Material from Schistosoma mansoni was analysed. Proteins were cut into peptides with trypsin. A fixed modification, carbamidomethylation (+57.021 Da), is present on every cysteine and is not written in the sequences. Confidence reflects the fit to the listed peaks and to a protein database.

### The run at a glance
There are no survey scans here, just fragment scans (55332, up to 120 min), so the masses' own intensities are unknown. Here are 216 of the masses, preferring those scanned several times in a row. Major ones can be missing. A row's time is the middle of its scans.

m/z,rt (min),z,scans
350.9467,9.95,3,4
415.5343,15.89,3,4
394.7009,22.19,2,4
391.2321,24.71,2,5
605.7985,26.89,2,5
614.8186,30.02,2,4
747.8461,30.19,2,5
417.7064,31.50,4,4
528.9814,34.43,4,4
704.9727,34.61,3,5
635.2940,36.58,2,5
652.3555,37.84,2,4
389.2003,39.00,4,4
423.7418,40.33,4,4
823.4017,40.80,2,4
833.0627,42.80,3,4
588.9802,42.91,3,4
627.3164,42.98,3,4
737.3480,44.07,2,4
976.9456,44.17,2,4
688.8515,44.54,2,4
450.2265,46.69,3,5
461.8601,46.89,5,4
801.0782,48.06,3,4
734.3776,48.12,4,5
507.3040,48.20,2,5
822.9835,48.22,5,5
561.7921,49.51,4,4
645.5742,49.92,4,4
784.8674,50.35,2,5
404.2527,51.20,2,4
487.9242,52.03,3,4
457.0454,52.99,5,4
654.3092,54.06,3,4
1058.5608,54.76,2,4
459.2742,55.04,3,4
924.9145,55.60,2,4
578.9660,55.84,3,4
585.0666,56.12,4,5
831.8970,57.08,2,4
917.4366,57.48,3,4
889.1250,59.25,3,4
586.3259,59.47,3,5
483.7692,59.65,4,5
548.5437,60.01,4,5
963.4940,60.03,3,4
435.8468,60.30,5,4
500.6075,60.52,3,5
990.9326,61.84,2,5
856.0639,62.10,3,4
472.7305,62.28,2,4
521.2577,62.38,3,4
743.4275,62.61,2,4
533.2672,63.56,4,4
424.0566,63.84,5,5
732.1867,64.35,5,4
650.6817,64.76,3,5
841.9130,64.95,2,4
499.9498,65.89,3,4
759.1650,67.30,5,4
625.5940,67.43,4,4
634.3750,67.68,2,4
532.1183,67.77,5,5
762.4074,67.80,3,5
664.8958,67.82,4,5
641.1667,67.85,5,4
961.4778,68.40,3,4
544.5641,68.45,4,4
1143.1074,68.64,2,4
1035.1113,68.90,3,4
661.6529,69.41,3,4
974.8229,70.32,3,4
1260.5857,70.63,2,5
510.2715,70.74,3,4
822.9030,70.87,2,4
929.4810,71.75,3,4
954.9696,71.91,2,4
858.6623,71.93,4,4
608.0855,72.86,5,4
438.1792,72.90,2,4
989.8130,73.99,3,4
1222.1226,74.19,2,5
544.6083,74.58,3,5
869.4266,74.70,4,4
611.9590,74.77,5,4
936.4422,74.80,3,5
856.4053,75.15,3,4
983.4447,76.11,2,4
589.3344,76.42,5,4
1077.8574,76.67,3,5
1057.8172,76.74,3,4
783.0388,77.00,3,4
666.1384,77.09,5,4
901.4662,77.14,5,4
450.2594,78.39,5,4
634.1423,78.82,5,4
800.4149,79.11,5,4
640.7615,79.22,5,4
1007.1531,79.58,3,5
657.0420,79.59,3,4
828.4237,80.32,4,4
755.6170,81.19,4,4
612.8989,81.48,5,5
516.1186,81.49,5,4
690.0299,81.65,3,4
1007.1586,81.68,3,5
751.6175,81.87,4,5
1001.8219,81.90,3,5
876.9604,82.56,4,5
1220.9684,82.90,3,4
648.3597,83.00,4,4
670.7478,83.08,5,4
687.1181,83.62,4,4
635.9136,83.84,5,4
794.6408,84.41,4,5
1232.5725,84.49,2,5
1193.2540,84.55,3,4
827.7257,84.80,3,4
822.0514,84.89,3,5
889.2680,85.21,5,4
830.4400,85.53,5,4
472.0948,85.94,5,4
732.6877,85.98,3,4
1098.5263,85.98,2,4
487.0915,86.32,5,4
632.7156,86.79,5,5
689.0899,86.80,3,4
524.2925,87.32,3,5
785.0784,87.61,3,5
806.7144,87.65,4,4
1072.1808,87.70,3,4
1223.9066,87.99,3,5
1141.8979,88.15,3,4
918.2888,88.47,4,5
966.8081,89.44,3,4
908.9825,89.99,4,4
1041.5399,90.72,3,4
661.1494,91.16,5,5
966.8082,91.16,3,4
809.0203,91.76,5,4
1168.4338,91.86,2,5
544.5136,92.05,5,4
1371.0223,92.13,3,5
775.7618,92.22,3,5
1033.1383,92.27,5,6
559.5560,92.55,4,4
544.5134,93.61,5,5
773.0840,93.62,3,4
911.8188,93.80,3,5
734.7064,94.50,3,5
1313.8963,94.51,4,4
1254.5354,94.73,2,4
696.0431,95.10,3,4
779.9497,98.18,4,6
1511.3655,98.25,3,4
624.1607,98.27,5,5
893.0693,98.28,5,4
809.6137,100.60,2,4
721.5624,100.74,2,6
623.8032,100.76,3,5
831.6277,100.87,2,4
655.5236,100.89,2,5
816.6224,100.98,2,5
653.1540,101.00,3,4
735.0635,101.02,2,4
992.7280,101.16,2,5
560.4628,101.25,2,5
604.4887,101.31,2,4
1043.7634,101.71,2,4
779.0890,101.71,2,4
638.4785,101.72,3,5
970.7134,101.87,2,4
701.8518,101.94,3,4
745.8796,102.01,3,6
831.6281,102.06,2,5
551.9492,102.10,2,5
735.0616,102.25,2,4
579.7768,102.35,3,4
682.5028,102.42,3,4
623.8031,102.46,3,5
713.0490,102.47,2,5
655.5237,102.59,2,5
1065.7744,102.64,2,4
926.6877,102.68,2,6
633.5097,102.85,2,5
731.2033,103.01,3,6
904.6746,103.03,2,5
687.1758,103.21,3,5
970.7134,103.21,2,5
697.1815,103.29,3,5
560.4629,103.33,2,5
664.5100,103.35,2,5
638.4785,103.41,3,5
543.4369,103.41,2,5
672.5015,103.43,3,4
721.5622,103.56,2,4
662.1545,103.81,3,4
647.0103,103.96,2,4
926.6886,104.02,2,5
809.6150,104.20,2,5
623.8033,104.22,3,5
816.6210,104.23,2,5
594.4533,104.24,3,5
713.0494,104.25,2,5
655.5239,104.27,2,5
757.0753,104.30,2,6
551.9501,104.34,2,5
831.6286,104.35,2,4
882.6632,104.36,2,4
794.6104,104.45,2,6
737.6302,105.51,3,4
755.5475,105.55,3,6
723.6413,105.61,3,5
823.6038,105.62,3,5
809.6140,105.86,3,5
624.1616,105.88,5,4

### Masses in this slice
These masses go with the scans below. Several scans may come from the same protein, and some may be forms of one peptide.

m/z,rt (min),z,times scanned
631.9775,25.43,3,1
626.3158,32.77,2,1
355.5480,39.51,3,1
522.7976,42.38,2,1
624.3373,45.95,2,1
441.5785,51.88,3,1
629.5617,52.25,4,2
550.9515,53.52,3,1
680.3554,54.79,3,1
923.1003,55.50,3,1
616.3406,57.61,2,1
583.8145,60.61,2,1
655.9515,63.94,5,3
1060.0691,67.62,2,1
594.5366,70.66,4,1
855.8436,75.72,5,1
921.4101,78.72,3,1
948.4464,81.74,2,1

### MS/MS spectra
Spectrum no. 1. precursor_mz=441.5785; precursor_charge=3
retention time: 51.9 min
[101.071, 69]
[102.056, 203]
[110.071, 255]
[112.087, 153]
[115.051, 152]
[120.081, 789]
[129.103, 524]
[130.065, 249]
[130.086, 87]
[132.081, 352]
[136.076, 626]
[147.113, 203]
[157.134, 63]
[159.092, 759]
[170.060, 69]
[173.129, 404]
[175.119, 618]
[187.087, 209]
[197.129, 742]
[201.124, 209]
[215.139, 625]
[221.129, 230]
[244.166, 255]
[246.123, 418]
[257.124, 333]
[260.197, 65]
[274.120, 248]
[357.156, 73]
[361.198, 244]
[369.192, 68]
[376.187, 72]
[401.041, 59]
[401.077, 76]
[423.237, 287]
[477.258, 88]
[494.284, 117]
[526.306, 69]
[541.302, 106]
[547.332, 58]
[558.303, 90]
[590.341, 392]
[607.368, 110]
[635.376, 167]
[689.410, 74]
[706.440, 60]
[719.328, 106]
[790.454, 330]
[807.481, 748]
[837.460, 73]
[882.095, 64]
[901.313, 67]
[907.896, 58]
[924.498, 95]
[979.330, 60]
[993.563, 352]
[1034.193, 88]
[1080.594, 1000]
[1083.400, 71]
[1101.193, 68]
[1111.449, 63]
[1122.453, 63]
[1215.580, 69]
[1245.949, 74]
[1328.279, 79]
Matched peaks: 175.119: y1 | 494.284: y3 | 607.368: y4 | 706.440: y5 | 807.481: y6 | 993.563: y7 | 1080.594: y8 | 477.258: y3-NH3 | 590.341: y4-NH3 | 689.410: y5-NH3 | 790.454: y6-NH3 | 102.056: a1 | 215.139: a2 | 173.129: IS-CO internal | 201.124: IS internal | 246.123: SW-CO internal | 274.120: SW internal | 112.087: immonium R-NH3 | 136.076: immonium Y | 159.092: immonium W
Suggested sequence: EISWTVLYRR
Est. probability: 99%
Runners-up: none
Source protein: Large ribosomal subunit protein eL24 (G4VLF7)

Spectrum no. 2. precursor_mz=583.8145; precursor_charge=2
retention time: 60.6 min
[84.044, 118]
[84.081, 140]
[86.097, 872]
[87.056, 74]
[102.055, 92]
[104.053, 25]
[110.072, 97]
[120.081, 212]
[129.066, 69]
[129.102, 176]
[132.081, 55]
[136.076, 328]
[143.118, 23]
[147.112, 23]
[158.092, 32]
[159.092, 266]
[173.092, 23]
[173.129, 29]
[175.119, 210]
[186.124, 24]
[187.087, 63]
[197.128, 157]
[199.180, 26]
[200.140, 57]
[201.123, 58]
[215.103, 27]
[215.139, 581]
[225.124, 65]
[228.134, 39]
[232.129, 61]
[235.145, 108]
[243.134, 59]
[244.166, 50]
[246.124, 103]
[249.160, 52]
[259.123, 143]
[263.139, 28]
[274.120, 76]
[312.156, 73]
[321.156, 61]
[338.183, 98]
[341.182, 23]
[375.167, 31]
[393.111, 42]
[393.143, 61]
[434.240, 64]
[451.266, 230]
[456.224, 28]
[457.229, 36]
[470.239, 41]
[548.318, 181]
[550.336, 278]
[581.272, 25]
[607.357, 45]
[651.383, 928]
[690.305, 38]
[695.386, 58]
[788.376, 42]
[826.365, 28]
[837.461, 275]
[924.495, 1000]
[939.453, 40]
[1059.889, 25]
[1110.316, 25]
Against scan 1, the neutral mass is about 156.10 Da lighter. Recurring here: scan 1's y1. Moved by the same mass: that scan's y3 to 338.183 (y2 here), y4 to 451.266 (y3 here), y5 to 550.336 (y4 here), y6 to 651.383 (y5 here), y7 to 837.461 (y6 here).
Matched peaks: 175.119: y1 | 338.183: y2 | 451.266: y3 | 550.336: y4 | 651.383: y5 | 837.461: y6 | 924.495: y7 | 243.134: b2 | 158.092: y1-NH3 | 321.156: y2-NH3 | 434.240: y3-NH3 | 225.124: b2-H2O | 312.156: b3-H2O | 102.055: a1 | 215.139: a2 | 173.129: IS-CO internal | 201.123: IS internal | 246.124: SW-CO internal | 274.120: SW internal | 375.167: SWT internal | 84.044: immonium E-H2O | 86.097: immonium L/I | 136.076: immonium Y | 159.092: immonium W
Suggested sequence: EISWTVLYR
Est. probability: 99%
Runners-up: none
Source protein: Large ribosomal subunit protein eL24 (G4VLF7)

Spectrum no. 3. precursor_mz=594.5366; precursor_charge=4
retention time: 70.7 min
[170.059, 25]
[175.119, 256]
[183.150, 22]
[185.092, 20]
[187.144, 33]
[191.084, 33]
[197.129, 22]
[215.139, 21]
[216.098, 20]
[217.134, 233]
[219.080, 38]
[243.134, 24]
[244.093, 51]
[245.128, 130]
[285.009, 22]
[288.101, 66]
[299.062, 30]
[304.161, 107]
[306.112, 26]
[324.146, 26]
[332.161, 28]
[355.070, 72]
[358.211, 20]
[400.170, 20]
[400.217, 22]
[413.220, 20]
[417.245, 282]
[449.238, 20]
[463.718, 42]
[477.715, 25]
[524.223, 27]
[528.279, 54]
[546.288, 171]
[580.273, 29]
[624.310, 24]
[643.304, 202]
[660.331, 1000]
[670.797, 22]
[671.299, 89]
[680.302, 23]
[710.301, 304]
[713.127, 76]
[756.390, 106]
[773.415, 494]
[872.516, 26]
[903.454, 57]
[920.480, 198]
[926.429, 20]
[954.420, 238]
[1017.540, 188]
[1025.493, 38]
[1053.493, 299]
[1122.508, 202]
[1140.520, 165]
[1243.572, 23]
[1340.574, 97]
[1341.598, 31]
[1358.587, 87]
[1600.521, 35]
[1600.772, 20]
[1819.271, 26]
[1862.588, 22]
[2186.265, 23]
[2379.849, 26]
Matched peaks: 175.119: y1 | 304.161: y2 | 417.245: y3 | 546.288: y4 | 660.331: y5 | 773.415: y6 | 920.480: y7 | 1017.540: y8 | 324.146: b2 | 710.301: b5 | 954.420: b7 | 477.715: b7(2+) | 1053.493: b8 | 1140.520: b9 | 1358.587: b11 | 400.217: y3-NH3 | 528.279: y4-H2O | 643.304: y5-NH3 | 756.390: y6-NH3 | 903.454: y7-NH3 | 1122.508: b9-H2O | 1340.574: b11-H2O | 670.797: b11-H2O(2+) | 926.429: a7 | 1025.493: a8 | 185.092: SP internal | 191.084: SM-CO internal | 215.139: EL-CO internal | 216.098: NE-CO internal | 217.134: PF-CO internal | 219.080: SM internal | 243.134: EL internal | 244.093: NE internal | 245.128: PF internal | 288.101: SMS-H2O internal | 306.112: SMS internal | 332.161: SPF internal | 358.211: PFL internal | 524.223: HRDD internal
Suggested sequence: WHRDDPFVSMSPFLNELER
Est. probability: 98%
Runners-up: none
Source protein: Uncharacterized protein (A0A3Q0KHR9)

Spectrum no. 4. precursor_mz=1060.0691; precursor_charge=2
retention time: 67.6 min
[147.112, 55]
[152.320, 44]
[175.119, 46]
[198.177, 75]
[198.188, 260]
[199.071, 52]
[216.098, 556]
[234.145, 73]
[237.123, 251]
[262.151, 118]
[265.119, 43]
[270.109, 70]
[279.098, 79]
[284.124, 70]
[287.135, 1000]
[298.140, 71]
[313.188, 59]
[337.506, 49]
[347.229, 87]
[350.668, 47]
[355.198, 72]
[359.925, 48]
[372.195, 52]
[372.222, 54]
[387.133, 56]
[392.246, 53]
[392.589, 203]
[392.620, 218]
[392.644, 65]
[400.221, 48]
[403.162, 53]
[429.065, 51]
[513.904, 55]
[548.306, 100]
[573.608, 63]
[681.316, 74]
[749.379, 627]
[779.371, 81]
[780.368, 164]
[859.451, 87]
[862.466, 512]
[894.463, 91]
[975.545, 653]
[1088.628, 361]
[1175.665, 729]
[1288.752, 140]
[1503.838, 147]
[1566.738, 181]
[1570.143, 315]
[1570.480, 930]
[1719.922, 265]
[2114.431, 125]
Matched peaks: 147.112: y1 | 234.145: y2 | 347.229: y3 | 548.306: y5 | 749.379: y7 | 862.466: y8 | 975.545: y9 | 1088.628: y10 | 1175.665: y11 | 1288.752: y12 | 1503.838: y14 | 1719.922: y16 | 216.098: b2 | 287.135: b3 | 400.221: b4 | 199.071: b2-NH3 | 270.109: b3-NH3 | 372.222: a4
Suggested sequence: TNALTDTNLSILLSNNSLSK
Est. probability: 99%
Runners-up: none
Source protein: VHS-domain-containing protein (A0A5K4FER3)

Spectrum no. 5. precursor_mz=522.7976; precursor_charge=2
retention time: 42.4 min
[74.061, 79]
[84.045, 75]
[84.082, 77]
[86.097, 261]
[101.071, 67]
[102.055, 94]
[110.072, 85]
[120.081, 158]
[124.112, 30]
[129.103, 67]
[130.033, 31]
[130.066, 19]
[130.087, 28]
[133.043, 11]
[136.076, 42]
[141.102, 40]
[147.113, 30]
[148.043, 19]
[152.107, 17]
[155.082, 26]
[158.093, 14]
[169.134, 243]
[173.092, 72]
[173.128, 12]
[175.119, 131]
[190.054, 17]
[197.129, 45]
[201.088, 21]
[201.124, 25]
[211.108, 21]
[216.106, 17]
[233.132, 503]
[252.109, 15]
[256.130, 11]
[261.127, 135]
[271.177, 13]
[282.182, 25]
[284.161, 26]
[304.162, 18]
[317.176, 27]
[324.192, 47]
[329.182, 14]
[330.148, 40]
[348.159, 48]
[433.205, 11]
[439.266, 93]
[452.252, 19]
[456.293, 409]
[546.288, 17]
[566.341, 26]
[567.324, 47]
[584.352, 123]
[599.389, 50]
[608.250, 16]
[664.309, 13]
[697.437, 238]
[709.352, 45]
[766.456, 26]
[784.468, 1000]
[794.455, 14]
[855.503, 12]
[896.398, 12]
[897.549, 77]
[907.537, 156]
Matched peaks: 175.119: y1 | 456.293: y4 | 584.352: y5 | 697.437: y6 | 784.468: y7 | 897.549: y8 | 261.127: b2 | 348.159: b3 | 158.093: y1-NH3 | 271.177: y2-NH3 | 439.266: y4-NH3 | 567.324: y5-NH3 | 766.456: y7-H2O | 197.129: b2-CH4SO | 284.161: b3-CH4SO | 330.148: b3-H2O | 233.132: a2 | 173.128: IS-CO internal | 201.124: IS internal | 282.182: PAL internal | 329.182: SLQ internal | 84.045: immonium Q-NH3 | 86.097: immonium L/I | 101.071: immonium Q
Suggested sequence: M(ox)ISLQPALR
Est. probability: 99%
Runners-up: none
Source protein: Superoxide dismutase (G4VSQ5)

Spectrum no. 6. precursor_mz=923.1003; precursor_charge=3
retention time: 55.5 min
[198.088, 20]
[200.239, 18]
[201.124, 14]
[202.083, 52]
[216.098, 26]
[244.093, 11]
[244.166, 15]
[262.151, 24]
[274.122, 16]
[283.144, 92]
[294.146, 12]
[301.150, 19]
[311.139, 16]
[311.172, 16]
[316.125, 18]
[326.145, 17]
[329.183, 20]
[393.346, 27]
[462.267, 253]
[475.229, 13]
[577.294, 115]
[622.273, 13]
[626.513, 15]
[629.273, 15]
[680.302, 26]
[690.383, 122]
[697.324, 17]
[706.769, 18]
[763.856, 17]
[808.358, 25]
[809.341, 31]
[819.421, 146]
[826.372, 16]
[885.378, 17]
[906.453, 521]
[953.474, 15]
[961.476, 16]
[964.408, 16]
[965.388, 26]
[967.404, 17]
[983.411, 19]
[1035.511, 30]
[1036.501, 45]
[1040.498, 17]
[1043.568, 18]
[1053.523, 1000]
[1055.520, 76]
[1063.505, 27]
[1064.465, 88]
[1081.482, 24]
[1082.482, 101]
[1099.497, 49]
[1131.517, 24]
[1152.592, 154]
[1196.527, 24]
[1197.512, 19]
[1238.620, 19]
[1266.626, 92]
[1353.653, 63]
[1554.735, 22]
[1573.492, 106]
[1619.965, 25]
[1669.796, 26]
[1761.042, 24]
Matched peaks: 262.151: y2 | 462.267: y4 | 577.294: y5 | 690.383: y6 | 819.421: y7 | 906.453: y8 | 1053.523: y9 | 1152.592: y10 | 1266.626: y11 | 1353.653: y12 | 1554.735: y14 | 216.098: b2 | 329.183: b3 | 697.324: b7 | 826.372: b8 | 1099.497: b11 | 808.358: b16(2+) | 1035.511: y9-H2O | 1036.501: y9-NH3 | 198.088: b2-H2O | 311.172: b3-H2O | 680.302: b7-NH3 | 809.341: b8-NH3 | 983.411: b10-NH3 | 1081.482: b11-H2O | 1082.482: b11-NH3 | 1196.527: b12-NH3 | 201.124: SL internal | 202.083: NS internal | 301.150: SVN internal | 316.125: NSN internal
Suggested sequence: QSLSSGHESSVNSNSNVFSELDSLSR
Est. probability: 99%
Runners-up: none
Source protein: VHS-domain-containing protein (A0A5K4FER3)

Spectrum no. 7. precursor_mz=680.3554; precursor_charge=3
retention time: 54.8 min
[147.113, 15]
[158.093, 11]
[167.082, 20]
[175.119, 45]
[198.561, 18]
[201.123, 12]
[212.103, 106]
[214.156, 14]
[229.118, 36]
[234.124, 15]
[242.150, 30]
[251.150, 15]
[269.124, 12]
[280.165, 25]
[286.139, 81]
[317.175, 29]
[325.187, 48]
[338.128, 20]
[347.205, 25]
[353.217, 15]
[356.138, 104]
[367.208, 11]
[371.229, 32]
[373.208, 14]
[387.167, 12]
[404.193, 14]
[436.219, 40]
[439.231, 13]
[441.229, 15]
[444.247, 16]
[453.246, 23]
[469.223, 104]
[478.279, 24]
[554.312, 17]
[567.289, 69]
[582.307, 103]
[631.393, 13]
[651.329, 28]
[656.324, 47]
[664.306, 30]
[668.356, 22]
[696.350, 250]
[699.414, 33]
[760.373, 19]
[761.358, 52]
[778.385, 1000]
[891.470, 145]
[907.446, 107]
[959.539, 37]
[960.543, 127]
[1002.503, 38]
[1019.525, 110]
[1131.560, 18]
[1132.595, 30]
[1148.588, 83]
Matched peaks: 175.119: y1 | 347.205: y3 | 567.289: y5 | 778.385: y7 | 891.470: y8 | 1019.525: y9 | 356.138: b3 | 469.223: b4 | 582.307: b5 | 696.350: b6 | 907.446: b8 | 1148.588: b10 | 158.093: y1-NH3 | 664.306: y6-NH3 | 760.373: y7-H2O | 761.358: y7-NH3 | 338.128: b3-H2O | 1131.560: b10-NH3 | 441.229: a4 | 554.312: a5 | 668.356: a6 | 212.103: NP internal | 214.156: LQ-CO internal | 242.150: LQ internal | 251.150: HL internal | 269.124: PNG internal | 325.187: LNP internal | 439.231: LNPN internal | 453.246: PNLQ internal | 478.279: HLLN internal
Suggested sequence: SMHLLNPNLQIPNGYATR
Est. probability: 99%
Runners-up: none
Source protein: Uncharacterized protein (A0A3Q0KHR9)

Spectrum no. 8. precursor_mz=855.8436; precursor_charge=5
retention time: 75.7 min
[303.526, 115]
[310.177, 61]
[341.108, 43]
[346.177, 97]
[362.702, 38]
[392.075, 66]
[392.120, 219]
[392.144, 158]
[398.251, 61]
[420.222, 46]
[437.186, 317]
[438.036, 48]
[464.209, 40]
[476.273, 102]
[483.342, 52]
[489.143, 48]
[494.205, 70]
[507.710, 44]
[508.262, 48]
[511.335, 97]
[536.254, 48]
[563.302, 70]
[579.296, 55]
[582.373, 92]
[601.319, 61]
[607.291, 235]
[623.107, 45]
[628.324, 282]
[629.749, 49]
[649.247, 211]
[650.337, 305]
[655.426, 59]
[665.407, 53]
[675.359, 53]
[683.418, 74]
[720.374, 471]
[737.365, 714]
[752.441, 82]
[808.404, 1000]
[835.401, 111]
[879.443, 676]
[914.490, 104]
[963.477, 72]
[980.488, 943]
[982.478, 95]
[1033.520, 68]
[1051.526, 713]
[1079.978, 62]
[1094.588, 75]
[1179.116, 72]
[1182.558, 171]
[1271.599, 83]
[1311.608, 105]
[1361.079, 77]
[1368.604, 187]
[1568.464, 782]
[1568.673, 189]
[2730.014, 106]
Matched peaks: 310.177: y2 | 398.251: b3 | 511.335: b4 | 582.373: b5 | 683.418: b6 | 914.490: b8 | 420.222: y3-H2O | 665.407: b6-H2O | 483.342: a4 | 655.426: a6
Suggested sequence: RLQIATCANQDPLEGTTGLKPLLGIDVWEHAYYLQYK
Est. probability: 60%
Runners-up: none
Source protein: Superoxide dismutase (G4VSQ5), if the peptide is right

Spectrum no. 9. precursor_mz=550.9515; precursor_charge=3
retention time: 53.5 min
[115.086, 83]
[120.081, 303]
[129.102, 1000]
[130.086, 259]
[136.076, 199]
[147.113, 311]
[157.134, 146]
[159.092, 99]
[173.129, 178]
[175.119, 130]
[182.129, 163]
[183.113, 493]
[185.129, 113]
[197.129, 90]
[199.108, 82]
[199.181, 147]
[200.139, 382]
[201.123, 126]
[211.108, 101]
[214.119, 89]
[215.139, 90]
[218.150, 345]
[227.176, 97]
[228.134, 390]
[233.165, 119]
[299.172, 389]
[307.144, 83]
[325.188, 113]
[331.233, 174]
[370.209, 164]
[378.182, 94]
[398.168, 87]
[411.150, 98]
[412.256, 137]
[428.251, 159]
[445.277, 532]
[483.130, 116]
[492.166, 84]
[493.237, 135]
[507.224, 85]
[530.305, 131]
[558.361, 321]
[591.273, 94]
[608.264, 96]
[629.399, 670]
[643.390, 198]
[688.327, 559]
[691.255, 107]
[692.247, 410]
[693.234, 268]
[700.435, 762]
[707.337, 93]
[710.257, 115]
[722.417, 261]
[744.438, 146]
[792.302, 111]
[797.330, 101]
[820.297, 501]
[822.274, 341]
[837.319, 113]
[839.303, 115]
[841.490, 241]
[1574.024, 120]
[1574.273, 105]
Matched peaks: none made
Suggested sequence: no confident match

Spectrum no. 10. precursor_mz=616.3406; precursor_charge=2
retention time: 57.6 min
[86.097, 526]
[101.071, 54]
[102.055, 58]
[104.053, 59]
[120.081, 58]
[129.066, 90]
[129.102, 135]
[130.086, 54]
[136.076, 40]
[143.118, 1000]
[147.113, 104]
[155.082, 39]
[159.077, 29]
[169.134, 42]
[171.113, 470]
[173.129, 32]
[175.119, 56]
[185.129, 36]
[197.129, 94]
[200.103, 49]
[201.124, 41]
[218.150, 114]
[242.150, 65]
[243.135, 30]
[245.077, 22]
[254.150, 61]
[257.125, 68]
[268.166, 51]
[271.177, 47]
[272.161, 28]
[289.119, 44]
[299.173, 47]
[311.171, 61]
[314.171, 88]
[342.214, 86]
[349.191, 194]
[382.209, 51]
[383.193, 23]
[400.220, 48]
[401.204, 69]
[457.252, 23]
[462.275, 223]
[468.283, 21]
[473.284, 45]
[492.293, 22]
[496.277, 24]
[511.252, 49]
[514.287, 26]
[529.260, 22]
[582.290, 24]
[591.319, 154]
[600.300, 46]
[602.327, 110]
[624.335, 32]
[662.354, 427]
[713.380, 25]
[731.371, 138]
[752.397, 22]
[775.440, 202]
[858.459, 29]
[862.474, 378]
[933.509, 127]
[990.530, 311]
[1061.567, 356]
Matched peaks: 147.113: y1 | 218.150: y2 | 349.191: y3 | 462.275: y4 | 591.319: y5 | 662.354: y6 | 775.440: y7 | 862.474: y8 | 933.509: y9 | 990.530: y10 | 1061.567: y11 | 171.113: b2 | 242.150: b3 | 299.173: b4 | 129.102: y1-H2O | 130.086: y1-NH3 | 201.124: y2-NH3 | 752.397: b9-H2O | 143.118: a2 | 271.177: a4 | 101.071: AG-CO internal | 129.066: AG internal | 159.077: AS internal | 185.129: IA internal | 200.103: AGA internal | 243.135: EI internal | 254.150: ASL-H2O internal | 272.161: ASL internal | 314.171: LAE internal | 401.204: SLAE internal | 86.097: immonium L/I | 102.055: immonium E | 104.053: immonium M
Suggested sequence: GIAGASLAEIMAK
Est. probability: 99%
Runners-up: none
Source protein: Large ribosomal subunit protein eL24 (G4VLF7)
Probable second peptide in the scan: AKLESTLDEMEENLAR, 3+, precursor 616.97. Ions: 175.119: y1 | 473.284: y4 | 602.327: y5 | 731.371: y6 | 858.459: b8

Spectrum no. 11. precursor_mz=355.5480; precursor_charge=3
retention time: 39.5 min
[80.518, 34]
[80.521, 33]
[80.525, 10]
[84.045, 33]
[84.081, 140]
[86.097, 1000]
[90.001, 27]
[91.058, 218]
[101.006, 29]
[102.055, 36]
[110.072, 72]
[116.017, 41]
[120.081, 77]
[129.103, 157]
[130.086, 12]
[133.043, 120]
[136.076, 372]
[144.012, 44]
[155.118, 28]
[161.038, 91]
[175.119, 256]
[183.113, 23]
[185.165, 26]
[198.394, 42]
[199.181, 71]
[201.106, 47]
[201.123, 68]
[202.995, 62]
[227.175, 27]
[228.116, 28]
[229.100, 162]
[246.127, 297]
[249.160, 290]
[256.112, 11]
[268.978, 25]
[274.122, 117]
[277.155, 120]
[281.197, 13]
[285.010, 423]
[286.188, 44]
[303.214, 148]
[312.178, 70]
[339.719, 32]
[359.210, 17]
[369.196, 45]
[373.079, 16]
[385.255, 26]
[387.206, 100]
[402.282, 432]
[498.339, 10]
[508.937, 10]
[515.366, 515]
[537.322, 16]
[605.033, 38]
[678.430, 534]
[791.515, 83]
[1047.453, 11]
Matched peaks: 175.119: y1 | 303.214: y2 | 402.282: y3 | 515.366: y4 | 678.430: y5 | 339.719: y5(2+) | 791.515: y6 | 274.122: b2 | 387.206: b3 | 286.188: y2-NH3 | 385.255: y3-NH3 | 498.339: y4-NH3 | 256.112: b2-H2O | 369.196: b3-H2O | 133.043: a1 | 246.127: a2 | 359.210: a3 | 199.181: IL-CO internal | 227.175: IL internal | 249.160: LY-CO internal | 277.155: LY internal | 84.081: immonium K-NH3 | 86.097: immonium L/I | 136.076: immonium Y
Suggested sequence: CILYIVKR
Est. probability: 99%
Runners-up: none
Source protein: Uncharacterized protein (A0A3Q0KHR9)

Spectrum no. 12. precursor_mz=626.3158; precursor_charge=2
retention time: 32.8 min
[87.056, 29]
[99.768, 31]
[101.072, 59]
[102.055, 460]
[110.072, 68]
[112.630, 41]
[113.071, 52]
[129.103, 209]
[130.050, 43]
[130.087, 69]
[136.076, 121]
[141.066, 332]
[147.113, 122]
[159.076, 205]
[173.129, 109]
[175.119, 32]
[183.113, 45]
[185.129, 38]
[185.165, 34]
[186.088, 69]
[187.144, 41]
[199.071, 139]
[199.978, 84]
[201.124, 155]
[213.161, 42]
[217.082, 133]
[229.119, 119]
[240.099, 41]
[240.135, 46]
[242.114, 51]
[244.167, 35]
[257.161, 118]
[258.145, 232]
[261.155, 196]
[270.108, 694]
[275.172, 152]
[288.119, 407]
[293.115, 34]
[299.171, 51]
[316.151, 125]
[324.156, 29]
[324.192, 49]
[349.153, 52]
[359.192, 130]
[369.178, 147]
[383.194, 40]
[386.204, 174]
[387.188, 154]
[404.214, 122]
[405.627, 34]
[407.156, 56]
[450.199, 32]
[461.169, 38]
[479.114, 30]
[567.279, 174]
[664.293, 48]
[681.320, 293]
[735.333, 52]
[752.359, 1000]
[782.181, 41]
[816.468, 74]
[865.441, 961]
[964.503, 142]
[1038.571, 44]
Matched peaks: 147.113: y1 | 275.172: y2 | 404.214: y3 | 567.279: y4 | 681.320: y5 | 752.359: y6 | 865.441: y7 | 964.503: y8 | 159.076: b2 | 288.119: b3 | 387.188: b4 | 129.103: y1-H2O | 130.087: y1-NH3 | 257.161: y2-H2O | 258.145: y2-NH3 | 386.204: y3-H2O | 664.293: y5-NH3 | 735.333: y6-NH3 | 141.066: b2-H2O | 270.108: b3-H2O | 369.178: b4-H2O | 359.192: a4 | 185.129: LA internal | 185.165: VL-CO internal | 186.088: AN internal | 199.071: SE-H2O internal | 201.124: EV-CO internal | 213.161: VL internal | 217.082: SE internal | 229.119: EV internal | 293.115: YE internal | 299.171: LAN internal | 316.151: SEV internal | 349.153: ANY internal | 407.156: NYE internal | 87.056: immonium N | 101.072: immonium Q | 102.055: immonium E | 136.076: immonium Y
Suggested sequence: ASEVLANYEQK
Est. probability: 99%
Runners-up: none
Source protein: VHS-domain-containing protein (A0A5K4FER3)

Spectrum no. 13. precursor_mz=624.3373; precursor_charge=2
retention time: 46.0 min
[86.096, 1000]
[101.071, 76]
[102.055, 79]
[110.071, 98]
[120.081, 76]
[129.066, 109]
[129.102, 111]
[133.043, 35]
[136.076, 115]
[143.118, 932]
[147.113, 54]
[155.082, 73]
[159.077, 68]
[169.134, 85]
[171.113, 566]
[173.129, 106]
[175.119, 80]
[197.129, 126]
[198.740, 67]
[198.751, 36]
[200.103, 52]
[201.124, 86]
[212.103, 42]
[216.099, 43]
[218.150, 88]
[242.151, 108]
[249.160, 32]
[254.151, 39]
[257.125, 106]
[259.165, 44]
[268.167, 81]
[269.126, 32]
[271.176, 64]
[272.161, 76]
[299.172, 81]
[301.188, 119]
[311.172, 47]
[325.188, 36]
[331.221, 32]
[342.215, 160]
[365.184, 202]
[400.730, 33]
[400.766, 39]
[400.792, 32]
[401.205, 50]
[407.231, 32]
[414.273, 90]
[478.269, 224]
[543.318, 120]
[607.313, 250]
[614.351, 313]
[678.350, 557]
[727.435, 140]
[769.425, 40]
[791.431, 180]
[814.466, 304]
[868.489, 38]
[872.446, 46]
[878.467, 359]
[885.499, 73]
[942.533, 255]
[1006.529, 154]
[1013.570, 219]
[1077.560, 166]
Relative to scan 10, this peptide measures about 15.99 Da heavier. The peaks in common include scan 10's b2, b3, b4, y1 and y2. Shifted by that mass: scan 10's y3 to 365.184, y4 to 478.269, y5 to 607.313, y6 to 678.350, y7 to 791.431.
Matched peaks: 147.113: y1 | 218.150: y2 | 365.184: y3 | 478.269: y4 | 607.313: y5 | 678.350: y6 | 791.431: y7 | 878.467: y8 | 1006.529: y10 | 1077.560: y11 | 171.113: b2 | 242.151: b3 | 299.172: b4 | 129.102: y1-H2O | 201.124: y2-NH3 | 301.188: y3-CH4SO | 414.273: y4-CH4SO | 543.318: y5-CH4SO | 614.351: y6-CH4SO | 727.435: y7-CH4SO | 814.466: y8-CH4SO | 885.499: y9-CH4SO | 942.533: y10-CH4SO | 1013.570: y11-CH4SO | 143.118: a2 | 271.176: a4 | 101.071: AG-CO internal | 129.066: AG internal | 200.103: AGA internal | 216.099: GAS internal | 401.205: SLAE internal | 86.096: immonium L/I | 102.055: immonium E
Suggested sequence: GIAGASLAEIM(ox)AK
Est. probability: 99%
Runners-up: none
Source protein: Large ribosomal subunit protein eL24 (G4VLF7)
Probable second peptide in the scan: TGLINGSGTAEVSLEVGHK, 3+, precursor 623.66. Ions: 159.077: b2 | 272.161: b3 | 769.425: y7 | 868.489: y8 | 872.446: b10

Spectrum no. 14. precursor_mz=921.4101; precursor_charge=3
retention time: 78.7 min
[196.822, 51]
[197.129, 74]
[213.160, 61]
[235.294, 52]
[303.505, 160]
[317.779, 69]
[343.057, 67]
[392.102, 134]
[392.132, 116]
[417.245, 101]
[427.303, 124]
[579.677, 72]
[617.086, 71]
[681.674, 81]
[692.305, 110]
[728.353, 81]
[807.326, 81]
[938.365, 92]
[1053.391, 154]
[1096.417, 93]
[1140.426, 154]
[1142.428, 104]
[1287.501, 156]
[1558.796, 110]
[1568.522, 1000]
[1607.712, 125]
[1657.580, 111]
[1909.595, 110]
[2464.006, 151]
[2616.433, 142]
Matched peaks: 417.245: y3 | 692.305: y5 | 807.326: y6 | 938.365: y7 | 1053.391: y8 | 1140.426: y9 | 1287.501: y10 | 728.353: b6
Suggested sequence: QLPPEYPCITIYFSDMDCDLER
Est. probability: 90%
Runners-up: none
Source protein: Uncharacterized protein (A0A3Q0KHR9)

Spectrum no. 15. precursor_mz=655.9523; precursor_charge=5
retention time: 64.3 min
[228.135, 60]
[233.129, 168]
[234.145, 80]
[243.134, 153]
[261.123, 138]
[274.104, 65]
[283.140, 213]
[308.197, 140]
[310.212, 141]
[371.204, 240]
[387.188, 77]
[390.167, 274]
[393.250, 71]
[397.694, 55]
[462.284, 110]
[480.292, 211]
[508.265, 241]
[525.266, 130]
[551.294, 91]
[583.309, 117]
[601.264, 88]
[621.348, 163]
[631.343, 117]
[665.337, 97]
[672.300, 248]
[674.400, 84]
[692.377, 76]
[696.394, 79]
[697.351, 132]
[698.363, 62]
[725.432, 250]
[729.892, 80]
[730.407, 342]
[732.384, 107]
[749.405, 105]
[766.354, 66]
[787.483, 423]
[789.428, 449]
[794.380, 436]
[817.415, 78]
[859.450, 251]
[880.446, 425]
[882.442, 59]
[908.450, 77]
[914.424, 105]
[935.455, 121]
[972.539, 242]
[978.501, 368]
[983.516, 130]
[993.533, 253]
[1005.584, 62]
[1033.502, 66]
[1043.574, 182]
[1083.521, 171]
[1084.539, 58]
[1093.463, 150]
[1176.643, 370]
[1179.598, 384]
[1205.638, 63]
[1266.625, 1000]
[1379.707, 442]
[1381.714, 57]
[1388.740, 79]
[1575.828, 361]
Matched peaks: 234.145: y2 | 371.204: y3 | 508.265: y4 | 621.348: y5 | 749.405: y6 | 880.446: y7 | 993.533: y8 | 1179.598: y10 | 1266.625: y11 | 1379.707: y12 | 1575.828: y14 | 480.292: b4 | 674.400: b6 | 787.483: b7 | 1176.643: b10 | 729.892: b13(2+) | 732.384: y6-NH3 | 462.284: b4-H2O | 233.129: PY-CO internal | 243.134: LE internal | 261.123: PY internal | 274.104: SGE internal | 283.140: PNA internal | 308.197: LPP internal | 310.212: PVI internal | 387.188: ISGE internal | 390.167: PYE internal | 525.266: PNALE internal | 583.309: PVISGE internal | 601.264: PYEPN internal | 672.300: PYEPNA internal
Suggested sequence: KHTLPPLPYEPNALEPVISGEIMQLHHSK
Est. probability: 99%
Runners-up: none
Source protein: Superoxide dismutase (G4VSQ5)

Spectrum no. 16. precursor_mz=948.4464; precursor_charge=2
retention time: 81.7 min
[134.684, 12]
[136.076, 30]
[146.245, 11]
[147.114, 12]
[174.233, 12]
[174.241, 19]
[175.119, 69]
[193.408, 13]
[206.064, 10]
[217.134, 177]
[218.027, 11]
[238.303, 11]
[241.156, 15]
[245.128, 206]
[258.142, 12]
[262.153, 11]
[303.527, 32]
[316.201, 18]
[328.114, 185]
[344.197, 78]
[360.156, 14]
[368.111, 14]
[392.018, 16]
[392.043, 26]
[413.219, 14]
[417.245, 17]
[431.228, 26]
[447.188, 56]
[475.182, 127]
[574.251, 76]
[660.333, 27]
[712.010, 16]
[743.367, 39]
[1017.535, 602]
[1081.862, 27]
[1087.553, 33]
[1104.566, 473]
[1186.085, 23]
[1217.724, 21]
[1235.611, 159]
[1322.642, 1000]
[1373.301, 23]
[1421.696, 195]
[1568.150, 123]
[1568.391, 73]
Relative to scan 3, this peptide measures about 479.24 Da lighter. Shared peaks include scan 3's y1, y3, y5 and y8. Moved by the same mass: that scan's b7 to 475.182 (b4 here), b8 to 574.251 (b5 here).
Matched peaks: 175.119: y1 | 417.245: y3 | 660.333: y5 | 1017.535: y8 | 1104.566: y9 | 1235.611: y10 | 1322.642: y11 | 1421.696: y12 | 328.114: b3 | 475.182: b4 | 574.251: b5 | 447.188: a4 | 217.134: PF-CO internal | 245.128: PF internal | 344.197: PFV internal | 360.156: DPF internal | 431.228: PFVS internal
Suggested sequence: DDPFVSMSPFLNELER
Est. probability: 99%
Runners-up: none
Source protein: Uncharacterized protein (A0A3Q0KHR9)

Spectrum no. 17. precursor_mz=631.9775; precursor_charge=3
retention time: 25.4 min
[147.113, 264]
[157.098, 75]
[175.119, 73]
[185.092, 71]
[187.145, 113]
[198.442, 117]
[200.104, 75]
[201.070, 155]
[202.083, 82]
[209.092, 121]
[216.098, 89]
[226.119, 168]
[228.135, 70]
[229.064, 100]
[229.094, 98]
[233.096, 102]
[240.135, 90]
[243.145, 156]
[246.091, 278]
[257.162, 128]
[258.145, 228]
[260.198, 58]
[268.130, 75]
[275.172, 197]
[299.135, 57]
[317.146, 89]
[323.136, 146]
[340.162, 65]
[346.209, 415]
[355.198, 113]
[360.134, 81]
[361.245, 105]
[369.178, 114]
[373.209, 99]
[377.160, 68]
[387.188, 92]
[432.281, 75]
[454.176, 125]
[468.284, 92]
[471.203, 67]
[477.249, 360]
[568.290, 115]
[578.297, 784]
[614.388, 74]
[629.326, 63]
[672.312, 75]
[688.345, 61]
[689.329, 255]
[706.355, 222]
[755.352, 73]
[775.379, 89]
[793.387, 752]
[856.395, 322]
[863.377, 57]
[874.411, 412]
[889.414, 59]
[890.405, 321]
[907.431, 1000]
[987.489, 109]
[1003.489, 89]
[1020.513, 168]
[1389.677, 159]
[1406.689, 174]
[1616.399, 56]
Matched peaks: 147.113: y1 | 275.172: y2 | 346.209: y3 | 477.249: y4 | 578.297: y5 | 706.355: y6 | 793.387: y7 | 907.431: y8 | 1020.513: y9 | 1406.689: y13 | 246.091: b2 | 360.134: b3 | 672.312: b6 | 387.188: b7(2+) | 874.411: b8 | 987.489: b9 | 257.162: y2-H2O | 258.145: y2-NH3 | 688.345: y6-H2O | 689.329: y6-NH3 | 775.379: y7-H2O | 889.414: y8-H2O | 890.405: y8-NH3 | 1003.489: y9-NH3 | 1389.677: y13-NH3 | 229.064: b2-NH3 | 471.203: b4-NH3 | 755.352: b7-H2O | 856.395: b8-H2O | 157.098: PS-CO internal | 185.092: PS internal | 200.104: AQ internal | 202.083: NS internal | 216.098: SQ internal | 228.135: LN internal | 229.094: NN internal | 233.096: TM internal | 243.145: NK internal | 299.135: SQT-H2O internal | 317.146: SQT internal
Suggested sequence: MNNKPSTTLNSQTMAQK
Est. probability: 99%
Runners-up: none
Source protein: Uncharacterized protein (A0A3Q0KHR9)

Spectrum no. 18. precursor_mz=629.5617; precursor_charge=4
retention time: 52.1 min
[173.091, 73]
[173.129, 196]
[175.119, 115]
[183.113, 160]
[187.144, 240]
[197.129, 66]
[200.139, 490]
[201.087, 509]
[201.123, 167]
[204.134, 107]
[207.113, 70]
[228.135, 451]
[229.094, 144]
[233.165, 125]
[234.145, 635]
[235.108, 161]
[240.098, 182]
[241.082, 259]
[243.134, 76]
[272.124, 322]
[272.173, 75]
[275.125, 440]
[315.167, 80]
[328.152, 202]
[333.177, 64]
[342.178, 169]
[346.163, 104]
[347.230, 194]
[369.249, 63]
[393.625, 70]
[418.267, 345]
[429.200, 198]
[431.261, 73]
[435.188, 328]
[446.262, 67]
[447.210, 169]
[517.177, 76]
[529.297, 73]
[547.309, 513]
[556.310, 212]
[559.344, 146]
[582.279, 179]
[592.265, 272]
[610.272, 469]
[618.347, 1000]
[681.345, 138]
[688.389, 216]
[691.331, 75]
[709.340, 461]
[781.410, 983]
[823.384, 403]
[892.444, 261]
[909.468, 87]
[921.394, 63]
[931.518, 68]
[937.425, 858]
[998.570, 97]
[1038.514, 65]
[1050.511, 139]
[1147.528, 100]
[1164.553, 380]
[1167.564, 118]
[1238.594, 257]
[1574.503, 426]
Matched peaks: 234.145: y2 | 347.230: y3 | 418.267: y4 | 547.309: y5 | 618.347: y6 | 781.410: y7 | 909.468: y8 | 1038.514: y9 | 1167.564: y10 | 1238.594: y11 | 275.125: b2 | 346.163: b3 | 447.210: b4 | 610.272: b5 | 709.340: b6 | 823.384: b7 | 937.425: b8 | 1050.511: b9 | 1164.553: b10 | 201.123: y4-NH3(2+) | 529.297: y5-H2O | 892.444: y8-NH3 | 328.152: b3-H2O | 429.200: b4-H2O | 592.265: b5-H2O | 691.331: b6-H2O | 1147.528: b10-NH3 | 582.279: a5 | 681.345: a6 | 173.091: AT internal | 200.139: NL-CO internal | 201.087: AE internal | 207.113: YA-CO internal | 228.135: NL internal | 229.094: NN internal | 235.108: YA internal | 272.124: AEA internal | 342.178: NNL internal | 435.188: YAEA internal
Suggested sequence: HHATYVNNLNIAEEQYAEAISK
Est. probability: 99%
Runners-up: none
Source protein: Superoxide dismutase (G4VSQ5)

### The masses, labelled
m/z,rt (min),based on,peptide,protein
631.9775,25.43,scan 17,MNNKPSTTLNSQTMAQK,Uncharacterized protein (A0A3Q0KHR9)
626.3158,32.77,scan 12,ASEVLANYEQK,VHS-domain-containing protein (A0A5K4FER3)
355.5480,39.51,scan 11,CILYIVKR,Uncharacterized protein (A0A3Q0KHR9)
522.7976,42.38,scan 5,M(ox)ISLQPALR,Superoxide dismutase (G4VSQ5)
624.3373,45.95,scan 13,GIAGASLAEIM(ox)AK,Large ribosomal subunit protein eL24 (G4VLF7)
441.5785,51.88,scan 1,EISWTVLYRR,Large ribosomal subunit protein eL24 (G4VLF7)
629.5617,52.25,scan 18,HHATYVNNLNIAEEQYAEAISK,Superoxide dismutase (G4VSQ5)
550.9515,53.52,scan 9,not assigned,-
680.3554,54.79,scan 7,SMHLLNPNLQIPNGYATR,Uncharacterized protein (A0A3Q0KHR9)
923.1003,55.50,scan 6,QSLSSGHESSVNSNSNVFSELDSLSR,VHS-domain-containing protein (A0A5K4FER3)
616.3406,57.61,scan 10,GIAGASLAEIMAK,Large ribosomal subunit protein eL24 (G4VLF7)
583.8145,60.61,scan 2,EISWTVLYR,Large ribosomal subunit protein eL24 (G4VLF7)
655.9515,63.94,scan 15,KHTLPPLPYEPNALEPVISGEIMQLHHSK,Superoxide dismutase (G4VSQ5)
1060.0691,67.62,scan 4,TNALTDTNLSILLSNNSLSK,VHS-domain-containing protein (A0A5K4FER3)
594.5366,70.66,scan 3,WHRDDPFVSMSPFLNELER,Uncharacterized protein (A0A3Q0KHR9)
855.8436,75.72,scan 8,RLQIATCANQDPLEGTTGLKPLLGIDVWEHAYYLQYK (uncertain),"Superoxide dismutase (G4VSQ5), if the peptide is right"
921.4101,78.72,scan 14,QLPPEYPCITIYFSDMDCDLER,Uncharacterized protein (A0A3Q0KHR9)
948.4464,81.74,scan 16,DDPFVSMSPFLNELER,Uncharacterized protein (A0A3Q0KHR9)

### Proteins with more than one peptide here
- Scans 1, 2, 10 and 13: 3 peptides of Large ribosomal subunit protein eL24 (G4VLF7). These scans cover residues 48-57 and 81-93 of its 110 residues.
- Scans 3, 7, 11, 14, 16 and 17: 6 peptides of Uncharacterized protein (A0A3Q0KHR9). These scans cover residues 31-65, 76-97 and 99-125 of its 180 residues.
- Scans 4, 6 and 12: 3 peptides of VHS-domain-containing protein (A0A5K4FER3). These scans cover residues 287-297, 465-490 and 498-517 of its 711 residues.
- Scans 5, 15 and 18: 3 peptides of Superoxide dismutase (G4VSQ5). These scans cover residues 20-70 and 76-84 of its 217 residues. Scan 8 may belong here too.